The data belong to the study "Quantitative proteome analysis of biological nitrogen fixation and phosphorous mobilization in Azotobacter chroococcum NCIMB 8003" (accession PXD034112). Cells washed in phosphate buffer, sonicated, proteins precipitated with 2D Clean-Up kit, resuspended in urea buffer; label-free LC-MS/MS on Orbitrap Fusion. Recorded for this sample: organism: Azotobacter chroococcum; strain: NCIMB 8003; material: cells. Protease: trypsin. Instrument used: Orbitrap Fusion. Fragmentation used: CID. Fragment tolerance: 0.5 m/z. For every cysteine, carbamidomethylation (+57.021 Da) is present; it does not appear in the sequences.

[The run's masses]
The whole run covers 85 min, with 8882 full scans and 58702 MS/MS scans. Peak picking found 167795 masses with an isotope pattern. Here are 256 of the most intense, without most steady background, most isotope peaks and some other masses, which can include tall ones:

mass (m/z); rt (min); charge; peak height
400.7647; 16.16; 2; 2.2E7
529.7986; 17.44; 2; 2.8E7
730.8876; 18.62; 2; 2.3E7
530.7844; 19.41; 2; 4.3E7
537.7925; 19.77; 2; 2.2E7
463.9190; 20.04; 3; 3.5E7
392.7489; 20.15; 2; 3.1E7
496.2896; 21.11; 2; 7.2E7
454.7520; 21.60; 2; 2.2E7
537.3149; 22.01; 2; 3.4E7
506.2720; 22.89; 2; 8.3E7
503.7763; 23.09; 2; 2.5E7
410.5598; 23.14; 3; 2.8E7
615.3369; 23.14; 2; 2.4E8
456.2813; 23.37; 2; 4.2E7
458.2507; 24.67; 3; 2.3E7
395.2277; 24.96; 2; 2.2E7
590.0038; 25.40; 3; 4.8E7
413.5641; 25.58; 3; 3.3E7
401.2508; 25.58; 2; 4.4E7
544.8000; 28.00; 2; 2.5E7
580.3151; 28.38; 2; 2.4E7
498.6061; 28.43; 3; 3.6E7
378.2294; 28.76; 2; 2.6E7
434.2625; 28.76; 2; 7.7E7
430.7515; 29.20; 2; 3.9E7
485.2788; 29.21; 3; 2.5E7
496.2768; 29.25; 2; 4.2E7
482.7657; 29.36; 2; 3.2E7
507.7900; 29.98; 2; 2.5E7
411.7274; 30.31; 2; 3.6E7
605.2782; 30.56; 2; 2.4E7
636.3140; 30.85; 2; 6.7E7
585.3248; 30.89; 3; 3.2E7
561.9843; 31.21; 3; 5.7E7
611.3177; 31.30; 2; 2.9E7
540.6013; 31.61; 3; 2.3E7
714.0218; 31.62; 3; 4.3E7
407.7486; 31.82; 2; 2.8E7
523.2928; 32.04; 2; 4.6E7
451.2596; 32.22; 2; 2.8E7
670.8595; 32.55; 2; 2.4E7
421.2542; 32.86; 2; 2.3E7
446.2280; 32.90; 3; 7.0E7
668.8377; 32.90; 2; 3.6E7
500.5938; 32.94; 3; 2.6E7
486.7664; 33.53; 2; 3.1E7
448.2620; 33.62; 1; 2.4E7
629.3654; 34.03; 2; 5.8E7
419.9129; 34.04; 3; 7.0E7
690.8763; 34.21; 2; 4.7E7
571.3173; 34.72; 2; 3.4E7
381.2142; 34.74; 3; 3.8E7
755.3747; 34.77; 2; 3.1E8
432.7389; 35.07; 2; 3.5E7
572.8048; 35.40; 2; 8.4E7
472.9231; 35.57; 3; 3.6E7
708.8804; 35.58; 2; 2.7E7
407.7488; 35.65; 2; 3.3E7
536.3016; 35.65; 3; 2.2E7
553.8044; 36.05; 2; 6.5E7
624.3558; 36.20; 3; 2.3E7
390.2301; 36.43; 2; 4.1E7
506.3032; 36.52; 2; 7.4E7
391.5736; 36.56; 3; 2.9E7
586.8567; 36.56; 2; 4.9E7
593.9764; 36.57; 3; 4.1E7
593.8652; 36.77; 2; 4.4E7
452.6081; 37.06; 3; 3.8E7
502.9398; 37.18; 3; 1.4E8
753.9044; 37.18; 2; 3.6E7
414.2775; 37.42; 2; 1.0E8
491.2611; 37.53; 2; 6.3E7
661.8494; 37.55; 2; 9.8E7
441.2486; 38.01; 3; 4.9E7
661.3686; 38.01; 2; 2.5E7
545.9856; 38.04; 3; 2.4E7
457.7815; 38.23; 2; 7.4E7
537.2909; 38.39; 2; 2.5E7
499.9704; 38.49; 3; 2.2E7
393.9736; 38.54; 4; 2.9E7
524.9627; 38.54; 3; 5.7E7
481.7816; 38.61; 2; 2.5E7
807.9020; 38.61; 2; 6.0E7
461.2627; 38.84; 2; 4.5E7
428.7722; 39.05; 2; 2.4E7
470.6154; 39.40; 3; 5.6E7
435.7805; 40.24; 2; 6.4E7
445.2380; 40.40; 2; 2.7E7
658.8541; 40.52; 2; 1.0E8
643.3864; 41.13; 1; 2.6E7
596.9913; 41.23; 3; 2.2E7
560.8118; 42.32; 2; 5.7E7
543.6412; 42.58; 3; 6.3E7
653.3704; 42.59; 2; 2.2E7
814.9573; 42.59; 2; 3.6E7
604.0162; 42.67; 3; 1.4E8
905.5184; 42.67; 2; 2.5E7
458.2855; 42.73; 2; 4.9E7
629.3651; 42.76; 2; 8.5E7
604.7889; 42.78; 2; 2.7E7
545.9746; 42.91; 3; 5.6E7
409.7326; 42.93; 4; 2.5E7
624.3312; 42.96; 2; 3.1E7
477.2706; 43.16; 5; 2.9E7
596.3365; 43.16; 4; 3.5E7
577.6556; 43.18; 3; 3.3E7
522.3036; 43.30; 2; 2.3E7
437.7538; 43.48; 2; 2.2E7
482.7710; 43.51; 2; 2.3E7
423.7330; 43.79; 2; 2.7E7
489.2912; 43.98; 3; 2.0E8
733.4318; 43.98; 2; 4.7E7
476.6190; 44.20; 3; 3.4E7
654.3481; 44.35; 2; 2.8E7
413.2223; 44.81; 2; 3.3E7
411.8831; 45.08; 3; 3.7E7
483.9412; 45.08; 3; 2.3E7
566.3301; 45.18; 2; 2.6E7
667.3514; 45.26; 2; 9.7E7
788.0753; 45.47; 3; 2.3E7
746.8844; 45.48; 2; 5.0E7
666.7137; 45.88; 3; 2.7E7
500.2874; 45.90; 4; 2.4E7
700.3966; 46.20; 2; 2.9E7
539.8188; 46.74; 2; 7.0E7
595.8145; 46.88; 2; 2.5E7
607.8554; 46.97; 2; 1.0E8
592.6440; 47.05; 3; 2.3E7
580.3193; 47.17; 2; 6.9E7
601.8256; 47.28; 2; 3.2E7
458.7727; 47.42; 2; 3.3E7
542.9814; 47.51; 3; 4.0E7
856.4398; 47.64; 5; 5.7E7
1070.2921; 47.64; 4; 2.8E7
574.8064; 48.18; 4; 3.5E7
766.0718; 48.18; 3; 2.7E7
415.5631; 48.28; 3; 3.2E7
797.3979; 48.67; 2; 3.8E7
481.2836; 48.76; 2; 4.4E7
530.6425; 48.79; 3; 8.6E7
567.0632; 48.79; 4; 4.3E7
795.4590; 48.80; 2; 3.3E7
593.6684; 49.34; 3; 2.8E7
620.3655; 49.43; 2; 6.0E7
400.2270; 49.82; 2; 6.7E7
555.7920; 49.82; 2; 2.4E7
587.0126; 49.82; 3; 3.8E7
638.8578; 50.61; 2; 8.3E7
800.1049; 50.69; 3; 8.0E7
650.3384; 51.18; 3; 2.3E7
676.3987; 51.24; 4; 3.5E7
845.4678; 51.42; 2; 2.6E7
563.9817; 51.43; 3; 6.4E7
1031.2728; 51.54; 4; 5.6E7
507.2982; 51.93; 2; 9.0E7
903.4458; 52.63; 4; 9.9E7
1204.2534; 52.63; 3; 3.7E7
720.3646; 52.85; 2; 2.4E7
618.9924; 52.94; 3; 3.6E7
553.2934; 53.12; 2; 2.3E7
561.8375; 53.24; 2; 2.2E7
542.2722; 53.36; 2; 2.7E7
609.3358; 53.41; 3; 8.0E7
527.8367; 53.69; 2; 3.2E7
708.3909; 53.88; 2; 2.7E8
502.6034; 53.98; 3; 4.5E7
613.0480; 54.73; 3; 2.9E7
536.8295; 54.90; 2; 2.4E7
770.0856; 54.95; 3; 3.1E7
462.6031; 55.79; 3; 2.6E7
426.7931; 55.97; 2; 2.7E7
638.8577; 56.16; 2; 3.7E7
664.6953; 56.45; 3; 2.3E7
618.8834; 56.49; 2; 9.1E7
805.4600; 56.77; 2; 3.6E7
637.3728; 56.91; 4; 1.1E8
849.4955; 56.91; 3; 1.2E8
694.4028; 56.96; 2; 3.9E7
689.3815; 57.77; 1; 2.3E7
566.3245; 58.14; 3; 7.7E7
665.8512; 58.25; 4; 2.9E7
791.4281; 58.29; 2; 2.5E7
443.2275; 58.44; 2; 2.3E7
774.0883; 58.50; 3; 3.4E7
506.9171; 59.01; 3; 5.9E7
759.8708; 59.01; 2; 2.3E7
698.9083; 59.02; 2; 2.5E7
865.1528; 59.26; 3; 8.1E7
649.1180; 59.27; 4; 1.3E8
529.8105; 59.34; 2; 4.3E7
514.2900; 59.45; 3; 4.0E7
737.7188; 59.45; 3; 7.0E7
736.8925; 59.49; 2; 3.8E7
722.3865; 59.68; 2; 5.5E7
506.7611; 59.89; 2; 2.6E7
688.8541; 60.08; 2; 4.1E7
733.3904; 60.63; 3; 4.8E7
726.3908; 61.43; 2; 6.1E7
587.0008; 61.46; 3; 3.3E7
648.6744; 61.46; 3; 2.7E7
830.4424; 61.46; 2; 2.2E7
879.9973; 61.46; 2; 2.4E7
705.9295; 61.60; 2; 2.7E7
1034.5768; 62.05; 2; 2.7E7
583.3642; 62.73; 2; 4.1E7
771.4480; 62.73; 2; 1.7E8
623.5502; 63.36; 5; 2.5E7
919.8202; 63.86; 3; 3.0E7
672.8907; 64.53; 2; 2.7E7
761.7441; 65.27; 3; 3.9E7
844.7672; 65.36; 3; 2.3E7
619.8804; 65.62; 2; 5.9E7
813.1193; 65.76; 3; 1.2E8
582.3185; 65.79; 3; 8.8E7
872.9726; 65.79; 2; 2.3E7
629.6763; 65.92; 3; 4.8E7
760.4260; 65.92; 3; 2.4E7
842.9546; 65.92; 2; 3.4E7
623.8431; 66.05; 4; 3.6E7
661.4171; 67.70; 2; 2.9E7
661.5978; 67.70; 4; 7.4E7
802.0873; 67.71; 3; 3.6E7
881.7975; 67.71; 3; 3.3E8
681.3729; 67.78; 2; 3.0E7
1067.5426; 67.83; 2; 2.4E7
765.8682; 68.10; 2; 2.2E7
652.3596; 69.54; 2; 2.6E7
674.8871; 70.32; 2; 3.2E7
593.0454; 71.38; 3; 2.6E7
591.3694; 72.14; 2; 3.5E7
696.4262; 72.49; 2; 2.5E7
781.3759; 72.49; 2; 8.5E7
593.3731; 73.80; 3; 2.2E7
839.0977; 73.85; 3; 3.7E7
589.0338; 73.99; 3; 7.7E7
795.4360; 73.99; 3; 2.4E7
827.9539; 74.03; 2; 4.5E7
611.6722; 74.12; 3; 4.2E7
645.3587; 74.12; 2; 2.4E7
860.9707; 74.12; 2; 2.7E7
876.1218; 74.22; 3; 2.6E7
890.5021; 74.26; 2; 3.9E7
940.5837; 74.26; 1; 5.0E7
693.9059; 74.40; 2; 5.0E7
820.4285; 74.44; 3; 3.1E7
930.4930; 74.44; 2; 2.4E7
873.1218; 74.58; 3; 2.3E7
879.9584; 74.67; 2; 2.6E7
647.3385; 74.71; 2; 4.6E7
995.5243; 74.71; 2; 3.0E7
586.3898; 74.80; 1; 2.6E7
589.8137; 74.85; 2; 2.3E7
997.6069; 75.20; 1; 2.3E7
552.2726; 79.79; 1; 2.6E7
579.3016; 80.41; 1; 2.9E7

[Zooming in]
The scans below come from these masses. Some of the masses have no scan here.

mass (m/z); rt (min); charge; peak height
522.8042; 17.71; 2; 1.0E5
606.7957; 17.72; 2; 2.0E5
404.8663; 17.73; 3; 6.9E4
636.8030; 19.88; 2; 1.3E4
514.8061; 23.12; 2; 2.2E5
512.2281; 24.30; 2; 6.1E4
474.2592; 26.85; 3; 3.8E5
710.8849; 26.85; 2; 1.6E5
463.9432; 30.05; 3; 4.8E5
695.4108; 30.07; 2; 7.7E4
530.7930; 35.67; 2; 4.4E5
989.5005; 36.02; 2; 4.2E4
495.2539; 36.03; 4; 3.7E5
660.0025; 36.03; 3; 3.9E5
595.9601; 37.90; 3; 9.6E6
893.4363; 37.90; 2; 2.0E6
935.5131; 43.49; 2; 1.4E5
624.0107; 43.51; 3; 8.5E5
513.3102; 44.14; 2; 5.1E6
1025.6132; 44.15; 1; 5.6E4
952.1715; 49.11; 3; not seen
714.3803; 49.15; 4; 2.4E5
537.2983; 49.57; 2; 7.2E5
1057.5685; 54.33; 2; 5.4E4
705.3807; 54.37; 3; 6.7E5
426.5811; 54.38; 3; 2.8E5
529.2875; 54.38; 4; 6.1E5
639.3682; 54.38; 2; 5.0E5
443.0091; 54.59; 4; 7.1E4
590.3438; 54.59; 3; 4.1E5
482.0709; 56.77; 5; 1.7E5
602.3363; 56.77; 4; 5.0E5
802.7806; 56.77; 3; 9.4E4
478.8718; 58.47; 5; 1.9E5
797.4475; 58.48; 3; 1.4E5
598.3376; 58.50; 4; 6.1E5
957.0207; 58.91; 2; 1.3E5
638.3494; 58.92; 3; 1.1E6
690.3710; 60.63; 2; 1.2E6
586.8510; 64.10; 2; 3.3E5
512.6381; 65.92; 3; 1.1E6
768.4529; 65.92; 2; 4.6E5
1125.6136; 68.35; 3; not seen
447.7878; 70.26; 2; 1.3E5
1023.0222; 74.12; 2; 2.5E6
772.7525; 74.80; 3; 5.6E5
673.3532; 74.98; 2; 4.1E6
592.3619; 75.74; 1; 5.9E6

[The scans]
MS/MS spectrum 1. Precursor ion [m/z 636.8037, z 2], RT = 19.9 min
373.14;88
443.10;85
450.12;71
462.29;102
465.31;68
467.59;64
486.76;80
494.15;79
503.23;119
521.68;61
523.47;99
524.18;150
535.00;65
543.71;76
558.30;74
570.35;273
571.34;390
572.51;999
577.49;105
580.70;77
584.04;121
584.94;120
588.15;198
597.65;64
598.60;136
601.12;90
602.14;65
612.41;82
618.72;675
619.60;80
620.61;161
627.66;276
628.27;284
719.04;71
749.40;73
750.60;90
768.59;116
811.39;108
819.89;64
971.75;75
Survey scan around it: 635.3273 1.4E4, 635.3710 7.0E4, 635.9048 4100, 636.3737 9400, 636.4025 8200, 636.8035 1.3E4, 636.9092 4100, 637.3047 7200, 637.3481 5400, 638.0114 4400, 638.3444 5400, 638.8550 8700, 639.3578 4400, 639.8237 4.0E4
Ranked matches: {"LGDHTTADDATR": 0.90}
Assigned peaks: y4 = 462.29 | y5 = 577.49 | y7 = 749.40 | b5 = 524.18 | b8 = 811.39 | y11-H2O++ = 571.34 | precursor-H2O++ = 627.66

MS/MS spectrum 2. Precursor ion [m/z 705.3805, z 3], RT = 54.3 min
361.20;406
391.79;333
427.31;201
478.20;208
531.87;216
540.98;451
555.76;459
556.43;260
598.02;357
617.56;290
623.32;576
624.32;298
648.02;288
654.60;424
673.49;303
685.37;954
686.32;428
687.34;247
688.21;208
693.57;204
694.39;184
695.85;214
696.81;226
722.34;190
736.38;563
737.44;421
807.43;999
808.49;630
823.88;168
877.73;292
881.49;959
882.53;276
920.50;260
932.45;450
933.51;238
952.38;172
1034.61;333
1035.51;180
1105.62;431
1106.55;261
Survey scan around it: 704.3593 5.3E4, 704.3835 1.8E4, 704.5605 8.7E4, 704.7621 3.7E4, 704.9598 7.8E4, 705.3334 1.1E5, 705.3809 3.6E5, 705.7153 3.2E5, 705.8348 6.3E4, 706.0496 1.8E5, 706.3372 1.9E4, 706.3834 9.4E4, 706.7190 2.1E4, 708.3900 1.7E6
Ranked matches: {"GDREINPVKANLALFDGER": 0.99}
Assigned peaks: y3 = 361.20 | y5 = 623.32 | y6 = 736.38 | y7 = 807.43 | y8 = 920.50 | y9 = 1034.61 | y10 = 1105.62 | y11++ = 617.56 | b6 = 685.37 | b7++ = 391.79 | b8 = 881.49 | b10++ = 540.98 | b11++ = 598.02 | b12++ = 654.60 | b16++ = 877.73 | b10-H2O++ = 531.87 | y5 13C = 624.32 | b6 13C = 686.32 | y7 13C = 808.49 | b8 13C = 882.53 | y9 13C = 1035.51 | y10 13C = 1106.55

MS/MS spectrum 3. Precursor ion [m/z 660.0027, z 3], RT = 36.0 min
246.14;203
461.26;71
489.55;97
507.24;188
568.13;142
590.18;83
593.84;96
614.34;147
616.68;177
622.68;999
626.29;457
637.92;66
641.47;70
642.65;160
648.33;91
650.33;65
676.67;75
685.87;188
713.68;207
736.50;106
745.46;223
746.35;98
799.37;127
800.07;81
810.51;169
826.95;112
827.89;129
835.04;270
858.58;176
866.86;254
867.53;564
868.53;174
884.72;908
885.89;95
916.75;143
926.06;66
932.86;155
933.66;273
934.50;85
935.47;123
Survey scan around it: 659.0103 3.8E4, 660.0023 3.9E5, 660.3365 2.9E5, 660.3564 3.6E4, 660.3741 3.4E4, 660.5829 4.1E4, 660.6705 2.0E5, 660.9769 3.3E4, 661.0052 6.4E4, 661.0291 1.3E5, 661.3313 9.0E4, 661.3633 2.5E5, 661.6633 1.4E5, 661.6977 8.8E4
Ranked matches: {"LPDYPEEAKTDTEKDVK": 0.99}
Assigned peaks: y2 = 246.14 | y8 = 935.47 | y14++ = 826.95 | y15++ = 884.72 | y15+++ = 590.18 | y16++ = 932.86 | y16+++ = 622.68 | b15++ = 866.86 | b16++ = 916.75 | a4 = 461.26 | y10++ or b5-H2O = 568.13 | b13-H2O++ or y13-H2O++ = 736.50 | b13++ or y13++ = 745.46

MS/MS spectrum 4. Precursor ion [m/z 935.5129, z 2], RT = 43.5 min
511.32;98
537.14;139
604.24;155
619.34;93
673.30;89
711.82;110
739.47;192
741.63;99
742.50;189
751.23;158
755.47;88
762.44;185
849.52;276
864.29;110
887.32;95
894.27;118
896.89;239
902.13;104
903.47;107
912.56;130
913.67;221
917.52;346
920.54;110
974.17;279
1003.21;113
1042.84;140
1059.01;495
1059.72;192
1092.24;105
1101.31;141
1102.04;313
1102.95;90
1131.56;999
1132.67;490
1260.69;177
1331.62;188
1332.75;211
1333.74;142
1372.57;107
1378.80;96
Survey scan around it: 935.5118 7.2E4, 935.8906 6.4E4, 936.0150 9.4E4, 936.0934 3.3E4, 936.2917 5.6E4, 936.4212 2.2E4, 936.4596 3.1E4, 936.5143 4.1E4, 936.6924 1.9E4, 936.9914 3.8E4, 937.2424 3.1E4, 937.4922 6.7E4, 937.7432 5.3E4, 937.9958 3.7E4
Ranked matches: {"ALLQIAEPGQSPQPHQR": 0.90}
Assigned peaks: y6 = 762.44 | y7 = 849.52 | y10 = 1131.56 | y11 = 1260.69 | y12 = 1331.62 | b7 = 739.47 | a5 = 511.32 | y10 13C = 1132.67

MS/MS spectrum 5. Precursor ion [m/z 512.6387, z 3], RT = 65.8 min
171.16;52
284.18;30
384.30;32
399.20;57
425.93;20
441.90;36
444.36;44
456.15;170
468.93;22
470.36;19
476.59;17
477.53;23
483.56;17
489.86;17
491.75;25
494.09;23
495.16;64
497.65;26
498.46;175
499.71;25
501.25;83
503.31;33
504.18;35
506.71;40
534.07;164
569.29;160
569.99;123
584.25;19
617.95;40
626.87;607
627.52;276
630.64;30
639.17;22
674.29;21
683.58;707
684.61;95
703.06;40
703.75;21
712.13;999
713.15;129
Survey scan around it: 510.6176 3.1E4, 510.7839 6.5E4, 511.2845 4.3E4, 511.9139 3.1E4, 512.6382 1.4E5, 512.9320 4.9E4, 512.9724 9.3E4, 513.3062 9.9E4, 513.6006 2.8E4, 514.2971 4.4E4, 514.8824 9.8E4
Ranked matches: {"LGIDAALDHSVALLK": 0.99}
Assigned peaks: y4 = 444.36 | y7++ = 384.30 | y8++ = 441.90 | y9++ = 498.46 | y10++ = 534.07 | y11++ = 569.29 | y12++ = 626.87 | y13++ = 683.58 | y13+++ = 456.15 | y14++ = 712.13 | b2 = 171.16 | b3 = 284.18 | b4 = 399.20 | b5 = 470.36

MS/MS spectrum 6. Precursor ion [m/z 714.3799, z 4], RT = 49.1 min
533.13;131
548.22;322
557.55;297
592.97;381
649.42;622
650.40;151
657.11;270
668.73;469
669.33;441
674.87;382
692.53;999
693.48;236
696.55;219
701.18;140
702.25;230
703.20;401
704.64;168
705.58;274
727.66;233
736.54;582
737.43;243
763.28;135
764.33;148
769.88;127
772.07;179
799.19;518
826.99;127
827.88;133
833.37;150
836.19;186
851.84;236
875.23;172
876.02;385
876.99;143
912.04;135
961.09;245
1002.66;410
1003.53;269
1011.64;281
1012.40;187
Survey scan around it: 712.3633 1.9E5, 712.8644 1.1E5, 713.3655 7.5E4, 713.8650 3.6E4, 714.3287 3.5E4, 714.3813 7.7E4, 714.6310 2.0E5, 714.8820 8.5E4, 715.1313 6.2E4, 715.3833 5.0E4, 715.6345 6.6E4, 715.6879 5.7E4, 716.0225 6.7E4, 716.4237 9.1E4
Ranked matches: {"YHEKEAEIIAQAGRPGAVTIATNMAGR": 0.90}
Assigned peaks: y5 = 548.22 | y6 = 649.42 | y8 = 833.37 | y15++ = 736.54 | y16++ = 772.07 | y17++ = 836.19 | b10++ = 592.97 | b12++ = 692.53 | b14++ = 799.19 | b16++ = 876.02 | b18++ = 961.09 | b19++ = 1011.64 | b19+++ = 674.87 | y7-H2O = 702.25 | b19-H2O++ = 1002.66 | b11++ or y20+++ = 657.11 | y6 13C = 650.40

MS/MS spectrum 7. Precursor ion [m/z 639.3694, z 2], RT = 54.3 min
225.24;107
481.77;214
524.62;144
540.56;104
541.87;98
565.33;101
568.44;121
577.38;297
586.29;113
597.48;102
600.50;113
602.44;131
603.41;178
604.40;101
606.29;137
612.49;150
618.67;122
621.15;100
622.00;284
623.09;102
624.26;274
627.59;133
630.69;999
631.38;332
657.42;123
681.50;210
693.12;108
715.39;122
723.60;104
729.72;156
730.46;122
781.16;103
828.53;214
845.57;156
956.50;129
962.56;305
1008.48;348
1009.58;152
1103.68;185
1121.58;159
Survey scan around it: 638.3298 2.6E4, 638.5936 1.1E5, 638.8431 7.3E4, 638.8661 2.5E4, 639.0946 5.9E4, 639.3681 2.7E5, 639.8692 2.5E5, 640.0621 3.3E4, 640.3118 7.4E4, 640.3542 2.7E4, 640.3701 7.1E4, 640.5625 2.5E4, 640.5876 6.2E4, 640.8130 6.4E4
Ranked matches: {"RLPSNLFQFR": 0.99}
Assigned peaks: y4 = 597.48 | y8 = 1008.48 | y9 = 1121.58 | b5 = 568.44 | b6 = 681.50 | b7 = 828.53 | b8 = 956.50 | b9 = 1103.68 | precursor-H2O++ = 630.69 | y8 13C = 1009.58

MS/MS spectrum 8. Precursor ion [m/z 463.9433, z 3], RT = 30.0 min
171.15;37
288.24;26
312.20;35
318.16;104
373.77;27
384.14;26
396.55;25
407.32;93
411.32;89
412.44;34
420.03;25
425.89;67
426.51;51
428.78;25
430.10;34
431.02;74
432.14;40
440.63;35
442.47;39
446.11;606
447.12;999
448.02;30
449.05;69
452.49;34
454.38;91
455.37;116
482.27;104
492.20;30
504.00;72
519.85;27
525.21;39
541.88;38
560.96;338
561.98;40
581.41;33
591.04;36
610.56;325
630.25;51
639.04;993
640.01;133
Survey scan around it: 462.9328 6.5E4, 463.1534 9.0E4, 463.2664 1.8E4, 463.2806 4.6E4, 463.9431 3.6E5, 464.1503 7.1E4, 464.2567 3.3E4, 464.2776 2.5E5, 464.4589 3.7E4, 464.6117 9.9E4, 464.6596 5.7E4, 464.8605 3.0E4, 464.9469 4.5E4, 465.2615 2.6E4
Ranked matches: {"IGVNAPKEVAVHR": 0.99}
Assigned peaks: y2 = 312.20 | y3 = 411.32 | y4 = 482.27 | y5 = 581.41 | y7++ = 420.03 | y9++ = 504.00 | y10++ = 560.96 | y11++ = 610.56 | y11+++ = 407.32 | y12++ = 639.04 | b2 = 171.15 | b4 = 384.14 | b5 = 455.37 | y3 13C = 412.44

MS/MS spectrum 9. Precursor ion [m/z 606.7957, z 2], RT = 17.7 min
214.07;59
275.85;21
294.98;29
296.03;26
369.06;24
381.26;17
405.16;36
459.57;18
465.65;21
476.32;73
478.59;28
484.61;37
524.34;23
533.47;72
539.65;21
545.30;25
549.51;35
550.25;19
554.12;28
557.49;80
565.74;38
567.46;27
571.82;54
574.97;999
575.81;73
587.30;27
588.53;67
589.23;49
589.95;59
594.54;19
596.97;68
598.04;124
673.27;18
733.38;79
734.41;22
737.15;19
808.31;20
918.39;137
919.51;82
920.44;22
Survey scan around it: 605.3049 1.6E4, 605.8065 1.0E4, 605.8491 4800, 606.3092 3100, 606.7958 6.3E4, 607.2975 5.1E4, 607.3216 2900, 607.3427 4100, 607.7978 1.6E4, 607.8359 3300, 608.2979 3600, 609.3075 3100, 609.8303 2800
Ranked matches: {"FM[Oxidation]GKQEATER": 0.99}
Assigned peaks: y3 = 405.16 | y4 = 476.32 | y6 = 733.38 | y8 = 918.39 | b2 = 294.98 | b7 = 808.31 | y5-H2O = 587.30 | precursor-H2O++ = 598.04 | y6 13C = 734.41 | y8 13C = 919.51

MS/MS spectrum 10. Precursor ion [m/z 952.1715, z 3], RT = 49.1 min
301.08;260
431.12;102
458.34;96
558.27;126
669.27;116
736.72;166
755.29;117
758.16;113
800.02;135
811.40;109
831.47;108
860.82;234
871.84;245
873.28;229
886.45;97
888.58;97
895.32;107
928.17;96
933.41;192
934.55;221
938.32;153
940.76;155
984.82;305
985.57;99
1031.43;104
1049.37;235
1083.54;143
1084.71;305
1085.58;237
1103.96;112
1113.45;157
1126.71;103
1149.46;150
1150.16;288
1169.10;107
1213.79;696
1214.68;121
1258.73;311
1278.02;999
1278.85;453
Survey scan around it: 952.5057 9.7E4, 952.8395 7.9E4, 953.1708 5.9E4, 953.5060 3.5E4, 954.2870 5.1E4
Ranked matches: {"YHEKEAEIIAQAGRPGAVTIATNMAGR": 0.90}
Assigned peaks: y9 = 934.55 | y13 = 1258.73 | y15++ = 736.72 | y18++ = 871.84 | y19++ = 928.17 | y20++ = 984.82 | y21++ = 1049.37 | y22++ = 1084.71 | y23++ = 1149.46 | y25++ = 1278.02 | b2 = 301.08 | b4 = 558.27 | b6 = 758.16 | b9 = 1113.45 | b21++ = 1103.96 | b5-H2O = 669.27

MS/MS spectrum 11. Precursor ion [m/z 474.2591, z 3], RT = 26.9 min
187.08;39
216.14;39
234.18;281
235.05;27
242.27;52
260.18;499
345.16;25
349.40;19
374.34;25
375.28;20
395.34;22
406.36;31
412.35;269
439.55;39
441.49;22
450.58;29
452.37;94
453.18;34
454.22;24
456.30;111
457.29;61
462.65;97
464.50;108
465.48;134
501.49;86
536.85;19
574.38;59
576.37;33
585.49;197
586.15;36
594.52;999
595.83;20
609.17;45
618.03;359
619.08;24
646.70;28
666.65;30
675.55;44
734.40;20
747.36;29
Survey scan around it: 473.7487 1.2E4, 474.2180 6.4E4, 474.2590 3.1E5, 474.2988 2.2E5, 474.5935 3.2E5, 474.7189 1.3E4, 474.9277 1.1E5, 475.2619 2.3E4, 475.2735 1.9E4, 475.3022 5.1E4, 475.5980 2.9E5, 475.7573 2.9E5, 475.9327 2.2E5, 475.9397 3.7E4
Ranked matches: {"ADSGWKVTVKDSK": 0.99}
Assigned peaks: y2 = 234.18 | y5 = 576.37 | y10++ = 574.38 | y11++ = 618.03 | y11+++ = 412.35 | y12++ = 675.55 | b2 = 187.08 | b11++ = 594.52 | y2-H2O = 216.14 | b11-H2O++ = 585.49

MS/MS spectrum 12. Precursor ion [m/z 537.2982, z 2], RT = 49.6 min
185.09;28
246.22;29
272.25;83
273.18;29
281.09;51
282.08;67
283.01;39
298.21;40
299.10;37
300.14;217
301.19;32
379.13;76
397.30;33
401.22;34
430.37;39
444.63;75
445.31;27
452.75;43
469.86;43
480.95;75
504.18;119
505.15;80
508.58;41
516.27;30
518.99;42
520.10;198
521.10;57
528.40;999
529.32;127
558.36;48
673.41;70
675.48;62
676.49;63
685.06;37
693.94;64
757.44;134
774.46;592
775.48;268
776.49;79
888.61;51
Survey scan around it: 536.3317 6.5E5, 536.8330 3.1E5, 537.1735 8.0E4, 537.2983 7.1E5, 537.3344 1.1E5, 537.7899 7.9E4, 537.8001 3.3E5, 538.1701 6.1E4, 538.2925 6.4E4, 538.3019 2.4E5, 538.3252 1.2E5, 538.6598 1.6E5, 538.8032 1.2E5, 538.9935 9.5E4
Ranked matches: {"LWTDQALAR": 0.99}
Assigned peaks: y2 = 246.22 | y4 = 430.37 | y5 = 558.36 | y6 = 673.41 | y7 = 774.46 | y8++ = 480.95 | b2 = 300.14 | b3 = 401.22 | b4 = 516.27 | y7-NH3 = 757.44 | b2-H2O = 282.08 | a2 = 272.25 | precursor-H2O++ = 528.40 | y7 13C = 775.48

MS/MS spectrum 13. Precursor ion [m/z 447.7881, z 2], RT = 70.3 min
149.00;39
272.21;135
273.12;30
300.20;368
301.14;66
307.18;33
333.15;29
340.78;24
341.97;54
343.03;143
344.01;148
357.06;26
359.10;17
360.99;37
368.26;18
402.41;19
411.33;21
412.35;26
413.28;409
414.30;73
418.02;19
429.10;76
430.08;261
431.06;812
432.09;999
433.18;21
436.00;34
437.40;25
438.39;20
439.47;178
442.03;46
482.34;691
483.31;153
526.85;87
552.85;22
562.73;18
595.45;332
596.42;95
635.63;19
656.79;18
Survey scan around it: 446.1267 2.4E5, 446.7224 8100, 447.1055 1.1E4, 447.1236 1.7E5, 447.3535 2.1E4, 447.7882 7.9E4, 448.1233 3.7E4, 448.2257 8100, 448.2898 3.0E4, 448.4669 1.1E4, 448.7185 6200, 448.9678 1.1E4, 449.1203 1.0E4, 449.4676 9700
Ranked matches: no confident match

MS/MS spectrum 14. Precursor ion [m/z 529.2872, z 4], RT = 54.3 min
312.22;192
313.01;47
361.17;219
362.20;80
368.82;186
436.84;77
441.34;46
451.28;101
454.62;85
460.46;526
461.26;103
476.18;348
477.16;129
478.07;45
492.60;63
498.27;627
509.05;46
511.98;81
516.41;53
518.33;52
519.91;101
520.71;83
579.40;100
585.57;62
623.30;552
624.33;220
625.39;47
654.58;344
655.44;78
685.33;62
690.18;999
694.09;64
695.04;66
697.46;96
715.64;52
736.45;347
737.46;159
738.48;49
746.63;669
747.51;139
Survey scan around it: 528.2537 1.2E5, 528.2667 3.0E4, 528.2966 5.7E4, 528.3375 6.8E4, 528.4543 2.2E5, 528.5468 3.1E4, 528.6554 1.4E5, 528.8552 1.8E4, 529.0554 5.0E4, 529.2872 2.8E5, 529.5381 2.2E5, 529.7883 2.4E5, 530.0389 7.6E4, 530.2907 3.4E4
The same neutral mass as scan 2, in a different charge state and at about the same time. Recurring here: that scan's b6, b12++, y3, y5 and y6.
Ranked matches: {"GDREINPVKANLALFDGER": 0.90}
Assigned peaks: y3 = 361.17 | y4 = 476.18 | y5 = 623.30 | y6 = 736.45 | y6++ = 368.82 | y13++ = 715.64 | b6 = 685.33 | b12++ = 654.58 | b13++ = 690.18 | b13+++ = 460.46 | b14++ = 746.63 | b14+++ = 498.27 | b3-NH3 or y5++ = 312.22 | y4 13C = 477.16 | y5 13C = 624.33 | y6 13C = 737.46

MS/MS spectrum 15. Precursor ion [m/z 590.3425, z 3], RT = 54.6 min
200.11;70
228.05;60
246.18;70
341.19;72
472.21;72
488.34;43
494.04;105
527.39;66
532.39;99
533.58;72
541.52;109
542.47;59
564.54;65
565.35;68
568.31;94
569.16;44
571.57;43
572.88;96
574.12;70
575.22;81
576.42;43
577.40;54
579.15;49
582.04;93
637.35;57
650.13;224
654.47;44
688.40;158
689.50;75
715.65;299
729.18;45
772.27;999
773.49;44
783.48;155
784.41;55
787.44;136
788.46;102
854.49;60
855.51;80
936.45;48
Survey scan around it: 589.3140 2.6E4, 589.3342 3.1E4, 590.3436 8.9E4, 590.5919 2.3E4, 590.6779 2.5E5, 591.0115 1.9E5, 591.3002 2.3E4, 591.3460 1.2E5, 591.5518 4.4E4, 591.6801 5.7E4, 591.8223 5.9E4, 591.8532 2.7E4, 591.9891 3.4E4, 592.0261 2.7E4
Ranked matches: {"ARLEALEAKVAELEAR": 0.99}
Assigned peaks: y2 = 246.18 | y4 = 488.34 | y6 = 688.40 | y7 = 787.44 | y9++ = 494.04 | b3 = 341.19 | b6 = 654.47 | b7 = 783.48 | b8 = 854.49 | b10++ = 541.52 | b6-NH3 = 637.35 | a2 = 200.11 | b10-H2O++ or b15+++ = 532.39 | b11-NH3++ or b11-H2O++ = 568.31 | y6 13C = 689.50 | b7 13C = 784.41

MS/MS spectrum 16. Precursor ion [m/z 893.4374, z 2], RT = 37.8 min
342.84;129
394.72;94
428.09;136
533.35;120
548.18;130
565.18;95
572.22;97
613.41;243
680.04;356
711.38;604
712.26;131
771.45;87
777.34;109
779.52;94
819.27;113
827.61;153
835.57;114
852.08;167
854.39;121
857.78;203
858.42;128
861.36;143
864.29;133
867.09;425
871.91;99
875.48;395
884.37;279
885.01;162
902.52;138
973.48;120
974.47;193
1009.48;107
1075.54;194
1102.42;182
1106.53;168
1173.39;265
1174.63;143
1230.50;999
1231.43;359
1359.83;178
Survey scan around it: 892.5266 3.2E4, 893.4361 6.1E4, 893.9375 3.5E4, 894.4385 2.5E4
Ranked matches: {"ALNEKGAEFDYGSASAR": 0.99}
Assigned peaks: y6 = 548.18 | y7 = 711.38 | y9 = 973.48 | y10 = 1102.42 | y11 = 1173.39 | y12 = 1230.50 | y13++ = 680.04 | y16++ = 857.78 | b4 = 428.09 | b6 = 613.41 | b10 = 1075.54 | precursor-H2O++ = 884.37 | y7 13C = 712.26 | y12 13C = 1231.43

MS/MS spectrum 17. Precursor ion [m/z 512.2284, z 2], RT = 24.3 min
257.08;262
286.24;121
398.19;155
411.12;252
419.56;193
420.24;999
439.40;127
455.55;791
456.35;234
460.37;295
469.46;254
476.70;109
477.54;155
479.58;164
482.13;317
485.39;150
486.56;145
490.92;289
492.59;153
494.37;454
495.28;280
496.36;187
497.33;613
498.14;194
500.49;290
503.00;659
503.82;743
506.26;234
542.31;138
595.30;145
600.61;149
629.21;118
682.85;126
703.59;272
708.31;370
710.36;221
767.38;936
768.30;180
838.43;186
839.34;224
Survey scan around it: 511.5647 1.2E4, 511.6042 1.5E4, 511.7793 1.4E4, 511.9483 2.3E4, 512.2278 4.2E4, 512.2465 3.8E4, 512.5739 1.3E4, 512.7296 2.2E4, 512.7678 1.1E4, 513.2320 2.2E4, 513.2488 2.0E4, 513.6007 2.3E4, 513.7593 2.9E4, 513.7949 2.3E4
Ranked matches: {"GGAAGDLM[Oxidation]CR": 0.99}
Assigned peaks: y3 = 482.13 | y4 = 595.30 | y5 = 710.36 | y6 = 767.38 | y7 = 838.43 | y8++ = 455.55 | b4 = 257.08 | b7 = 542.31 | a5 = 286.24 | precursor-H2O++ = 503.00 | y6 13C = 768.30

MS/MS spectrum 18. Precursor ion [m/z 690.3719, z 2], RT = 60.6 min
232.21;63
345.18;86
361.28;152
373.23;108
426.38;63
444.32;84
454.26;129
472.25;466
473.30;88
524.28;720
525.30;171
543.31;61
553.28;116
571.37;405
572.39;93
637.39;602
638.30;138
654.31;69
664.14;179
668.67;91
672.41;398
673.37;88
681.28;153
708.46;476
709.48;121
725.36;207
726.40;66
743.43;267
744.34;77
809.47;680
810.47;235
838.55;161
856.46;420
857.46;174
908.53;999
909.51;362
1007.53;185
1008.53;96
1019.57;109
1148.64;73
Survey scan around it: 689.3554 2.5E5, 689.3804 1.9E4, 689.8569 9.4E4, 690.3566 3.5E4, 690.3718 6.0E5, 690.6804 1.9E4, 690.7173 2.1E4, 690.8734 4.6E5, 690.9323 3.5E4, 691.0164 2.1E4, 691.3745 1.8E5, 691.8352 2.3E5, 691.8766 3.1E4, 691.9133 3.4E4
Ranked matches: {"GSDLVVTAIYEGR": 0.99}
Assigned peaks: y3 = 361.28 | y4 = 524.28 | y5 = 637.39 | y6 = 708.46 | y7 = 809.47 | y8 = 908.53 | y9 = 1007.53 | b4 = 373.23 | b5 = 472.25 | b6 = 571.37 | b7 = 672.41 | b8 = 743.43 | b9 = 856.46 | b10 = 1019.57 | b11 = 1148.64 | b5-H2O = 454.26 | b6-H2O = 553.28 | b7-H2O = 654.31 | b8-H2O = 725.36 | b9-H2O = 838.55 | a4 = 345.18 | a5 = 444.32 | a6 = 543.31 | precursor-H2O++ = 681.28 | b5 13C = 473.30 | y4 13C = 525.30 | b6 13C = 572.39 | y5 13C = 638.30 | b7 13C = 673.37 | y6 13C = 709.48 | b8 13C = 744.34 | y7 13C = 810.47 | b9 13C = 857.46 | y8 13C = 909.51 | y9 13C = 1008.53

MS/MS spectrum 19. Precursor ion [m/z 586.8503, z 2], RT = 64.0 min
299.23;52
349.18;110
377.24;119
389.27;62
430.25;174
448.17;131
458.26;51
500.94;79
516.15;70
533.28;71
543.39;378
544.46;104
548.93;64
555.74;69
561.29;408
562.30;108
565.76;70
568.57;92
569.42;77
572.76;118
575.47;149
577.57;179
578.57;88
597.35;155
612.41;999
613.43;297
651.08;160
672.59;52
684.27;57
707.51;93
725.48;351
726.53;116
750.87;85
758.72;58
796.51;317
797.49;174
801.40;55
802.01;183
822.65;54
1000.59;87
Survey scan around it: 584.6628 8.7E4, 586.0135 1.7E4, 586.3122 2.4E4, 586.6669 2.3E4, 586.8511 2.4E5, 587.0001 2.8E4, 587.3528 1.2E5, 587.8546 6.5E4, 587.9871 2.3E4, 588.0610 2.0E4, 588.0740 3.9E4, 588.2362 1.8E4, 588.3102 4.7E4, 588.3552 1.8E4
Ranked matches: {"TAGFALPVLQR": 0.90}
Assigned peaks: y5 = 612.41 | y6 = 725.48 | y7 = 796.51 | y9 = 1000.59 | y9++ = 500.94 | b4 = 377.24 | b5 = 448.17 | b6 = 561.29 | b5-H2O = 430.25 | b6-H2O = 543.39 | a4 = 349.18 | a6 = 533.28 | b6-H2O 13C = 544.46 | b6 13C = 562.30 | y5 13C = 613.43 | y6 13C = 726.53 | y7 13C = 797.49

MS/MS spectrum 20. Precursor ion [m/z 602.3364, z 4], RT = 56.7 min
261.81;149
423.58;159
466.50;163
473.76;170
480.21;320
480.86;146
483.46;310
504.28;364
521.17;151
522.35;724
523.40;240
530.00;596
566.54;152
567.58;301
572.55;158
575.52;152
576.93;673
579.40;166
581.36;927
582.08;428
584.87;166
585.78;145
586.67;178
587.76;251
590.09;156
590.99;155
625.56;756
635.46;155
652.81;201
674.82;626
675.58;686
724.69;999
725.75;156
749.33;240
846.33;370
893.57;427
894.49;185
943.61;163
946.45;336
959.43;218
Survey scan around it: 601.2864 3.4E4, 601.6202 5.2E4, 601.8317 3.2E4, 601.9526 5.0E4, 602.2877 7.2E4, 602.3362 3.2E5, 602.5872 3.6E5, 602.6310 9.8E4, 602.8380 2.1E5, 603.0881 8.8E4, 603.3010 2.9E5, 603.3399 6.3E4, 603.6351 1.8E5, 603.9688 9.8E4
Ranked matches: {"M[Oxidation]RNALDEIVVDGIKTNVPLHR": 0.90}
Assigned peaks: y4 = 522.35 | y4++ = 261.81 | y10++ = 567.58 | y11++ = 625.56 | y12++ = 674.82 | y13++ = 724.69 | y13+++ = 483.46 | b7 = 846.33 | b7++ = 423.58 | b8++ = 480.21 | b9++ = 530.00 | b10++ = 579.40 | b16++ = 893.57 | y4-H2O = 504.28 | b8 or y17++ = 959.43 | y4 13C = 523.40

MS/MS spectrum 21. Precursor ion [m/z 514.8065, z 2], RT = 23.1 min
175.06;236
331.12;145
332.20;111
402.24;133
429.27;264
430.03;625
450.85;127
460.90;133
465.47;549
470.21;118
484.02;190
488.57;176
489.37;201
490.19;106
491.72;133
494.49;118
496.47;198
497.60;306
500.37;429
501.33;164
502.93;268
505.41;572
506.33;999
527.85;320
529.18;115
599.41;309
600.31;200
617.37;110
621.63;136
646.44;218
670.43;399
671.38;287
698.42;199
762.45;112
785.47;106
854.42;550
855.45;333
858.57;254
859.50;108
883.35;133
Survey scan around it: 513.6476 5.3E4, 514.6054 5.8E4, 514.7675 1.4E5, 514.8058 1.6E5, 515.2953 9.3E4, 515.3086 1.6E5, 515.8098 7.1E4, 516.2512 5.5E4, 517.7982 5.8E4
Ranked matches: {"VAGMAVAGKPK": 0.99}
Assigned peaks: y4 = 429.27 | y5 = 500.37 | y6 = 599.41 | y7 = 670.43 | y9 = 858.57 | y9++ = 430.03 | y10++ = 465.47 | b6 = 529.18 | b9 = 785.47 | a4 = 331.12 | a5 = 402.24 | precursor-H2O++ = 505.41 | y5 13C = 501.33 | y9 13C = 859.50

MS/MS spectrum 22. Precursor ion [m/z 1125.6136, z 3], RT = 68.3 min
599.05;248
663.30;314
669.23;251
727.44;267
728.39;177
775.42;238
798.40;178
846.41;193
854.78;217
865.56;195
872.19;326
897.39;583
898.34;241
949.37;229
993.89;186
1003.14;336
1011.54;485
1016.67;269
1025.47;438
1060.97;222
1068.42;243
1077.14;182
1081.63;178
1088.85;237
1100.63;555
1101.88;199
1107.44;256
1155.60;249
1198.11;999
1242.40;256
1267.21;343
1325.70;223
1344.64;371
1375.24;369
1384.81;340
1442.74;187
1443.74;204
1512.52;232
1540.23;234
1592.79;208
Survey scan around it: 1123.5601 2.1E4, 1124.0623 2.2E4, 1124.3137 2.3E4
Ranked matches: {"VVDALGNPVDGKGPLGNTETDAVEKVAPGVIWR picked at isotope +1": 0.80, "VVDALGNPVDGKGPLGN[Deamidated]TETDAVEKVAPGVIWR": 0.05}
Assigned peaks (first sequence): y6 = 727.44 | y7 = 798.40 | y8 = 897.39 | y23++ = 1198.11 | b7 = 669.23 | b9 = 865.56 | b22++ = 1060.97 | b21-H2O++ = 1016.67 | y9 or b21++ = 1025.47 | y8 13C = 898.34

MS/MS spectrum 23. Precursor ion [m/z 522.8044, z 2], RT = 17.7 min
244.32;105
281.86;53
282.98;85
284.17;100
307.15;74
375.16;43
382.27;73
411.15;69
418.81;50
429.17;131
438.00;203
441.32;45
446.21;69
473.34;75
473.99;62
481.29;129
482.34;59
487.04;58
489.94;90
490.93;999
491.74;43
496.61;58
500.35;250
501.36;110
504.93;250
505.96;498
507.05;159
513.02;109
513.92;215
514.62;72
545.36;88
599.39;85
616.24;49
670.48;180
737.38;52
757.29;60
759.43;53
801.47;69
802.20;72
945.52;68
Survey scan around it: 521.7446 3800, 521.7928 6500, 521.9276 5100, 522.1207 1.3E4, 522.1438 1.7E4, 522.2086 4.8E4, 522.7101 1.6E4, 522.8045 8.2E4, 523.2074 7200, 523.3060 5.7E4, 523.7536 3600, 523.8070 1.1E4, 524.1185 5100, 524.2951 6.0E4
Compared with scan 21, the neutral mass is about 16.00 Da heavier. The peaks in common include scan 21's y5, y6 and y7. Shifted by that mass, divided by the ion's charge: that scan's b6 to 545.36, b9 to 801.47, y9++ to 438.00, y10++ to 473.34.
Ranked matches: {"VAGM[Oxidation]AVAGKPK": 0.99}
Assigned peaks: y2 = 244.32 | y5 = 500.35 | y6 = 599.39 | y7 = 670.48 | y9++ = 438.00 | y10 = 945.52 | y10++ = 473.34 | b4 = 375.16 | b5 = 446.21 | b6 = 545.36 | b7 = 616.24 | b9 = 801.47 | precursor-H2O++ = 513.92 | y5 13C = 501.36

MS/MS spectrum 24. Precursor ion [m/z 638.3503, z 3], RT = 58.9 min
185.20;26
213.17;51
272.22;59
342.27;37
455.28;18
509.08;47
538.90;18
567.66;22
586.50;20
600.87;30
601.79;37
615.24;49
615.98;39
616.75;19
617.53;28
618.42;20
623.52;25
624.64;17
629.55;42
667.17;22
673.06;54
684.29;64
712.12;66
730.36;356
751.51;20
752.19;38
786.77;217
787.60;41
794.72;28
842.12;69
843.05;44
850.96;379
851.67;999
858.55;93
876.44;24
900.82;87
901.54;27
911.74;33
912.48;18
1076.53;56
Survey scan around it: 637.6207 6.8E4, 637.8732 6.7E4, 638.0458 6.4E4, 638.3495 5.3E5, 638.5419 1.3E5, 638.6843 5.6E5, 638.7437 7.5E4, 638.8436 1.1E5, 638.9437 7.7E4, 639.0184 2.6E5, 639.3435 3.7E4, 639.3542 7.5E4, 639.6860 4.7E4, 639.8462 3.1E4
Ranked matches: {"IVELNDGGVGRDASELLR": 0.99}
Assigned peaks: y5 = 617.53 | y9++ = 509.08 | y12++ = 615.24 | y13++ = 673.06 | y14++ = 730.36 | y15++ = 786.77 | y16++ = 850.96 | y17++ = 900.82 | y17+++ = 600.87 | b2 = 213.17 | b3 = 342.27 | b4 = 455.28 | b6 = 684.29 | y16-H2O++ = 842.12 | a2 = 185.20

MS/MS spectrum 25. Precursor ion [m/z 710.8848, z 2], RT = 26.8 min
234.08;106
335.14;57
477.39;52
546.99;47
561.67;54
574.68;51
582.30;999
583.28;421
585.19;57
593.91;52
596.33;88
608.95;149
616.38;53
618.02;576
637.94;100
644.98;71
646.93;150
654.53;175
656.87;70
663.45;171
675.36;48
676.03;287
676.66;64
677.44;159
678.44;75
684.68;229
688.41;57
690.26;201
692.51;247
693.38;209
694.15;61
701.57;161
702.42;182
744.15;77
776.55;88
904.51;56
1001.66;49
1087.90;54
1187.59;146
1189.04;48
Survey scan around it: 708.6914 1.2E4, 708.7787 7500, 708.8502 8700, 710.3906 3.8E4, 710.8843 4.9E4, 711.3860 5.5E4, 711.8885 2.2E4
Same neutral mass as scan 11, in a different charge state and at about the same time. The peaks in common include that scan's y2, y11++ and y12++.
Ranked matches: {"ADSGWKVTVKDSK": 0.99}
Assigned peaks: y2 = 234.08 | y4 = 477.39 | y6 = 677.44 | y7 = 776.55 | y8 = 904.51 | y11++ = 618.02 | y12++ = 675.36 | b7 = 744.15 | b11 = 1187.59 | b12++ = 637.94 | y11-H2O++ = 608.95 | y6 13C = 678.44

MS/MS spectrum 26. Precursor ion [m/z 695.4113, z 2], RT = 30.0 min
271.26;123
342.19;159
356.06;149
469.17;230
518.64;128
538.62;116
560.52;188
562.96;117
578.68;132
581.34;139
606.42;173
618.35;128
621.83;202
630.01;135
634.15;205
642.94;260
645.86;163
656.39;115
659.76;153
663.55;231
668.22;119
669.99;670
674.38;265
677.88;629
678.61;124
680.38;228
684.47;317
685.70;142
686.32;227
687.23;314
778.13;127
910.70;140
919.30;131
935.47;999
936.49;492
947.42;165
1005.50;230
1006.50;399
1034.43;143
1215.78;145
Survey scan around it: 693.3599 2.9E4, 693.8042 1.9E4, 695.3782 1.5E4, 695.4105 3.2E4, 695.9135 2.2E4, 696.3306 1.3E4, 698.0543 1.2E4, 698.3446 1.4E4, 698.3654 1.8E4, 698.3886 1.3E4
Ranked matches: {"IGVNAPKEVAVHR": 0.99}
Assigned peaks: y5 = 581.34 | y8 = 935.47 | y9 = 1006.50 | b7 = 680.38 | b12 = 1215.78 | a4 or y6++ = 356.06 | precursor-H2O++ = 686.32 | precursor-NH3++ = 687.23 | y8 13C = 936.49

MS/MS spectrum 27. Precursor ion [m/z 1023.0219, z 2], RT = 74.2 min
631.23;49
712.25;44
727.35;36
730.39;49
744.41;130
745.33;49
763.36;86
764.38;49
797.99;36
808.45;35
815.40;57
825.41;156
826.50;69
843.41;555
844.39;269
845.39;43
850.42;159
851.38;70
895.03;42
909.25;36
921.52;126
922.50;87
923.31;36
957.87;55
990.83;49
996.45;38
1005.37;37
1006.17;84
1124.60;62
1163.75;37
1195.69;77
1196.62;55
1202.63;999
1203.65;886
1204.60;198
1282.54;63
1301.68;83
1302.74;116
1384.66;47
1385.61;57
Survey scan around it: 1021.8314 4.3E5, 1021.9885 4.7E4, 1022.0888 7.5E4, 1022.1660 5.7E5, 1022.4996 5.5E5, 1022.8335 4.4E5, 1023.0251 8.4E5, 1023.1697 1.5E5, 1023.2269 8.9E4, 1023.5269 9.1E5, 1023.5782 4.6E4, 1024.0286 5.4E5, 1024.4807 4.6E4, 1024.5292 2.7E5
Ranked matches: {"DIGSEELVPALASPEEFNK": 0.90}
Assigned peaks: y6 = 763.36 | y7 = 850.42 | y8 = 921.52 | y11 = 1202.63 | y12 = 1301.68 | b6 = 631.23 | b7 = 744.41 | b8 = 843.41 | b11 = 1124.60 | b12 = 1195.69 | b13 = 1282.54 | b7-NH3 = 727.35 | b8-H2O = 825.41 | a8 = 815.40 | y6 13C = 764.38 | b8-H2O 13C = 826.50 | b8 13C = 844.39 | y7 13C = 851.38 | b12 13C = 1196.62 | y11 13C = 1203.65

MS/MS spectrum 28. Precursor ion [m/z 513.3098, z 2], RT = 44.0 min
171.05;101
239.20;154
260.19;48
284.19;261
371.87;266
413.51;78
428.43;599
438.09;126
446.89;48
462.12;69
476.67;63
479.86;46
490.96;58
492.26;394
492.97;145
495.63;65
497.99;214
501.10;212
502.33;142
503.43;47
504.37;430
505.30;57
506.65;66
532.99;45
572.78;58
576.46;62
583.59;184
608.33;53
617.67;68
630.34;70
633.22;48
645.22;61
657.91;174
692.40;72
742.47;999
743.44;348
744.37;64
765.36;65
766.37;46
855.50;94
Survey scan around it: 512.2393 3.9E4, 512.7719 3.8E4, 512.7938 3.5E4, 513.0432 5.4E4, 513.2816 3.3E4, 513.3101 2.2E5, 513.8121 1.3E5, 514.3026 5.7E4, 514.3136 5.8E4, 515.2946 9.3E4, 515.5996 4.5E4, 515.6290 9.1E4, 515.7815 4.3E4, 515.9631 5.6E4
Ranked matches: {"VALPGEQLAK": 0.90}
Assigned peaks: y6 = 645.22 | y7 = 742.47 | y7++ = 371.87 | y8 = 855.50 | y8++ = 428.43 | b2 = 171.05 | b3 = 284.19 | b5 = 438.09 | precursor-H2O++ = 504.37 | y7 13C = 743.44

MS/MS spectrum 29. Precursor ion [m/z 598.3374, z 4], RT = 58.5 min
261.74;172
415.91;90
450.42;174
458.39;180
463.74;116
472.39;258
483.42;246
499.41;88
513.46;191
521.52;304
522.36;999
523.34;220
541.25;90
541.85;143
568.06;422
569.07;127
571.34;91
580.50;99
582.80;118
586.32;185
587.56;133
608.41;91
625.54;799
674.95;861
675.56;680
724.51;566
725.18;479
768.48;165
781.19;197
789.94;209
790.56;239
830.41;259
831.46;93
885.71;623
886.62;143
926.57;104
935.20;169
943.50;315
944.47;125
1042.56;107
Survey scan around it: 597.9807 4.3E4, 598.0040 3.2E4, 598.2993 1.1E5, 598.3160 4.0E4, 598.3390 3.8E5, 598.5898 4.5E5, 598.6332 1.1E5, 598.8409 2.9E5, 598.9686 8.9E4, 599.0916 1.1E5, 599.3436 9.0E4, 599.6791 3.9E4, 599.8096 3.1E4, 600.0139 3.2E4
Against scan 20, the neutral mass is about 16.00 Da lighter. The peaks in common include that scan's y4, y4++, y10++, y11++, y12++ and y13++. Moved by the same mass, divided by the ion's charge: that scan's b7 to 830.41, b7++ to 415.91, b8++ to 472.39, b10++ to 571.34, b16++ to 885.71.
Ranked matches: {"MRNALDEIVVDGIKTNVPLHR": 0.90}
Assigned peaks: y4 = 522.36 | y4++ = 261.74 | y10++ = 568.06 | y11++ = 625.54 | y12++ = 674.95 | y12+++ = 450.42 | y13++ = 724.51 | y14++ = 781.19 | b5 = 586.32 | b7 = 830.41 | b7++ = 415.91 | b8 = 943.50 | b8++ = 472.39 | b9 = 1042.56 | b10++ = 571.34 | b16++ = 885.71 | b17++ = 935.20 | y4 13C = 523.34 | b7 13C = 831.46 | b8 13C = 944.47

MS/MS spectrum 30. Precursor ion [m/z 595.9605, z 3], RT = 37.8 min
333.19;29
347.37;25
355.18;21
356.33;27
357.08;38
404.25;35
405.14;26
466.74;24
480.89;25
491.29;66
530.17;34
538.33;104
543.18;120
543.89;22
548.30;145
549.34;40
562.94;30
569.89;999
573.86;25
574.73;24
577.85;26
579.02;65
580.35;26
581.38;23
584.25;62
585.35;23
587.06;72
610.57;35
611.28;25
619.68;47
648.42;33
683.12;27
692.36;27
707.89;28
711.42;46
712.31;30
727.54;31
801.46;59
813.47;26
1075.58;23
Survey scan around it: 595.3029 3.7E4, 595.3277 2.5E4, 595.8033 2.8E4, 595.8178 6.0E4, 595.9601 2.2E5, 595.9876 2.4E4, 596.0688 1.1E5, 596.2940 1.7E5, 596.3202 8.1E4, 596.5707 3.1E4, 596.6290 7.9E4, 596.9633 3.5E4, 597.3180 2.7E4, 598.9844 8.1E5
The same neutral mass as scan 16, at another charge and at about the same time. Shared peaks include that scan's b10, y6 and y7.
Ranked matches: {"ALNEKGAEFDYGSASAR": 0.99}
Assigned peaks: y3 = 333.19 | y4 = 404.25 | y5 = 491.29 | y6 = 548.30 | y7 = 711.42 | y15++ = 801.46 | b8 = 813.47 | b9++ = 480.89 | b10 = 1075.58 | b12++ = 648.42 | b14++ = 727.54 | b5-H2O or b10++ = 538.33 | y10-NH3++ or y10-H2O++ = 543.18 | y6 13C = 549.34

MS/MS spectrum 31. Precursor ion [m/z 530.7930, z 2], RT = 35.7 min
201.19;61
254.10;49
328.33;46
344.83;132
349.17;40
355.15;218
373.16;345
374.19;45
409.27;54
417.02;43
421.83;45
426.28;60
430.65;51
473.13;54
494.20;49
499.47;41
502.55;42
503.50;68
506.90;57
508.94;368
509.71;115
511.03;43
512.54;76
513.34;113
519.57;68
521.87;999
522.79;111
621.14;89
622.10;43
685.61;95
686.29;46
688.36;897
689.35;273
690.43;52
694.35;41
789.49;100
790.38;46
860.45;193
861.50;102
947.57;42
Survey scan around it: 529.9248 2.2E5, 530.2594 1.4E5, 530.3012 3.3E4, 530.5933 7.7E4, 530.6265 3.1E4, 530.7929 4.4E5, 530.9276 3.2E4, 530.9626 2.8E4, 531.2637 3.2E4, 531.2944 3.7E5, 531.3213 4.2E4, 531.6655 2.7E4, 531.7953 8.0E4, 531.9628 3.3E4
Ranked matches: {"LSATPELSSR": 0.99}
Assigned peaks: y3 = 349.17 | y6 = 688.36 | y6++ = 344.83 | y7 = 789.49 | y8 = 860.45 | y9 = 947.57 | b2 = 201.19 | b4 = 373.16 | b3-H2O = 254.10 | b4-H2O = 355.15 | b7-H2O = 694.35 | precursor-H2O++ = 521.87 | b4 13C = 374.19 | y6 13C = 689.35 | y7 13C = 790.38 | y8 13C = 861.50

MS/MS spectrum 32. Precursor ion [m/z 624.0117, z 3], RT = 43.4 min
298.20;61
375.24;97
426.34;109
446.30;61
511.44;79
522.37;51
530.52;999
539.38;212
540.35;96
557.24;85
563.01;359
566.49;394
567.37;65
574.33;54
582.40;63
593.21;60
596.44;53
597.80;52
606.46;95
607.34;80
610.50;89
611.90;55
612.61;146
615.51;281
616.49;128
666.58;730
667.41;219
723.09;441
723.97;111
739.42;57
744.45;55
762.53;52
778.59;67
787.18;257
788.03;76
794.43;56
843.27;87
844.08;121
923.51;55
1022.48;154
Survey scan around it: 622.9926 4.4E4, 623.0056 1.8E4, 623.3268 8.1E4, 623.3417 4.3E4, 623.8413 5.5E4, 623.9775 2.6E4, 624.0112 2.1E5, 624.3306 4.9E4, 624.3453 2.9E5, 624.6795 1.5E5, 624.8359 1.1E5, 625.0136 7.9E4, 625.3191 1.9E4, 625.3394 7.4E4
Ranked matches: {"ALLQIAEPGQSPQPHQR": 0.90}
Assigned peaks: y6 = 762.53 | y10++ = 566.49 | y12++ = 666.58 | y13++ = 723.09 | y14++ = 787.18 | y15++ = 843.27 | y15+++ = 563.01 | b3 = 298.20 | b4 = 426.34 | b5 = 539.38 | b6 = 610.50 | b7 = 739.42 | y6-H2O = 744.45 | b5-NH3 = 522.37 | b5 13C = 540.35

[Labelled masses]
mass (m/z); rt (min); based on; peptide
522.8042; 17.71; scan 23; VAGM[Oxidation]AVAGKPK
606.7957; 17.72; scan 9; FM[Oxidation]GKQEATER
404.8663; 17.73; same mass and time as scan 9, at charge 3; FM[Oxidation]GKQEATER
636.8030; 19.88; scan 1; LGDHTTADDATR
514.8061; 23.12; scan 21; VAGMAVAGKPK
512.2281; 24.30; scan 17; GGAAGDLM[Oxidation]CR
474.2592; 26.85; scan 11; ADSGWKVTVKDSK
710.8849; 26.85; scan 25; ADSGWKVTVKDSK
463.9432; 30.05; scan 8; IGVNAPKEVAVHR
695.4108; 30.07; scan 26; IGVNAPKEVAVHR
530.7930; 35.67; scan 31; LSATPELSSR
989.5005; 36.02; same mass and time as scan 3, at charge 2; LPDYPEEAKTDTEKDVK
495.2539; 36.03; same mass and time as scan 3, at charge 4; LPDYPEEAKTDTEKDVK
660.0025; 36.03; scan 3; LPDYPEEAKTDTEKDVK
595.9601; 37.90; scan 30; ALNEKGAEFDYGSASAR
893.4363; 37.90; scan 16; ALNEKGAEFDYGSASAR
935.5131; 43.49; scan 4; ALLQIAEPGQSPQPHQR
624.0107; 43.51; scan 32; ALLQIAEPGQSPQPHQR
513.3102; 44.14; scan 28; VALPGEQLAK
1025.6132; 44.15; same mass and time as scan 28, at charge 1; VALPGEQLAK
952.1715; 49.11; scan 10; YHEKEAEIIAQAGRPGAVTIATNMAGR
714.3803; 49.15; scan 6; YHEKEAEIIAQAGRPGAVTIATNMAGR
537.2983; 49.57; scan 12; LWTDQALAR
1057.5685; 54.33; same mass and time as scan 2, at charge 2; GDREINPVKANLALFDGER
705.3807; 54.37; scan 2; GDREINPVKANLALFDGER
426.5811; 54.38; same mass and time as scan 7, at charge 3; RLPSNLFQFR
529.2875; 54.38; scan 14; GDREINPVKANLALFDGER
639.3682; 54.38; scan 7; RLPSNLFQFR
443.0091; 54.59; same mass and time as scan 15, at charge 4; ARLEALEAKVAELEAR
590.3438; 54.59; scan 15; ARLEALEAKVAELEAR
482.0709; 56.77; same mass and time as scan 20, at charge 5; M[Oxidation]RNALDEIVVDGIKTNVPLHR
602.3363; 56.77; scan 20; M[Oxidation]RNALDEIVVDGIKTNVPLHR
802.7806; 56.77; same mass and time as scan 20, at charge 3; M[Oxidation]RNALDEIVVDGIKTNVPLHR
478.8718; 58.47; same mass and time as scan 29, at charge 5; MRNALDEIVVDGIKTNVPLHR
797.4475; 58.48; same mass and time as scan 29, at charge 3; MRNALDEIVVDGIKTNVPLHR
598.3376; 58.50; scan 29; MRNALDEIVVDGIKTNVPLHR
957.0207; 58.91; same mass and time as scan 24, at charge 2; IVELNDGGVGRDASELLR
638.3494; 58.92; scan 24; IVELNDGGVGRDASELLR
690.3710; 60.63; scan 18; GSDLVVTAIYEGR
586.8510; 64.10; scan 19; TAGFALPVLQR
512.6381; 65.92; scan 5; LGIDAALDHSVALLK
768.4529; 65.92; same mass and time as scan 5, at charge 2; LGIDAALDHSVALLK
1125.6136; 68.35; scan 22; VVDALGNPVDGKGPLGNTETDAVEKVAPGVIWR picked at isotope +1 (uncertain)
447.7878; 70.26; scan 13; no label
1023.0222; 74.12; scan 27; DIGSEELVPALASPEEFNK
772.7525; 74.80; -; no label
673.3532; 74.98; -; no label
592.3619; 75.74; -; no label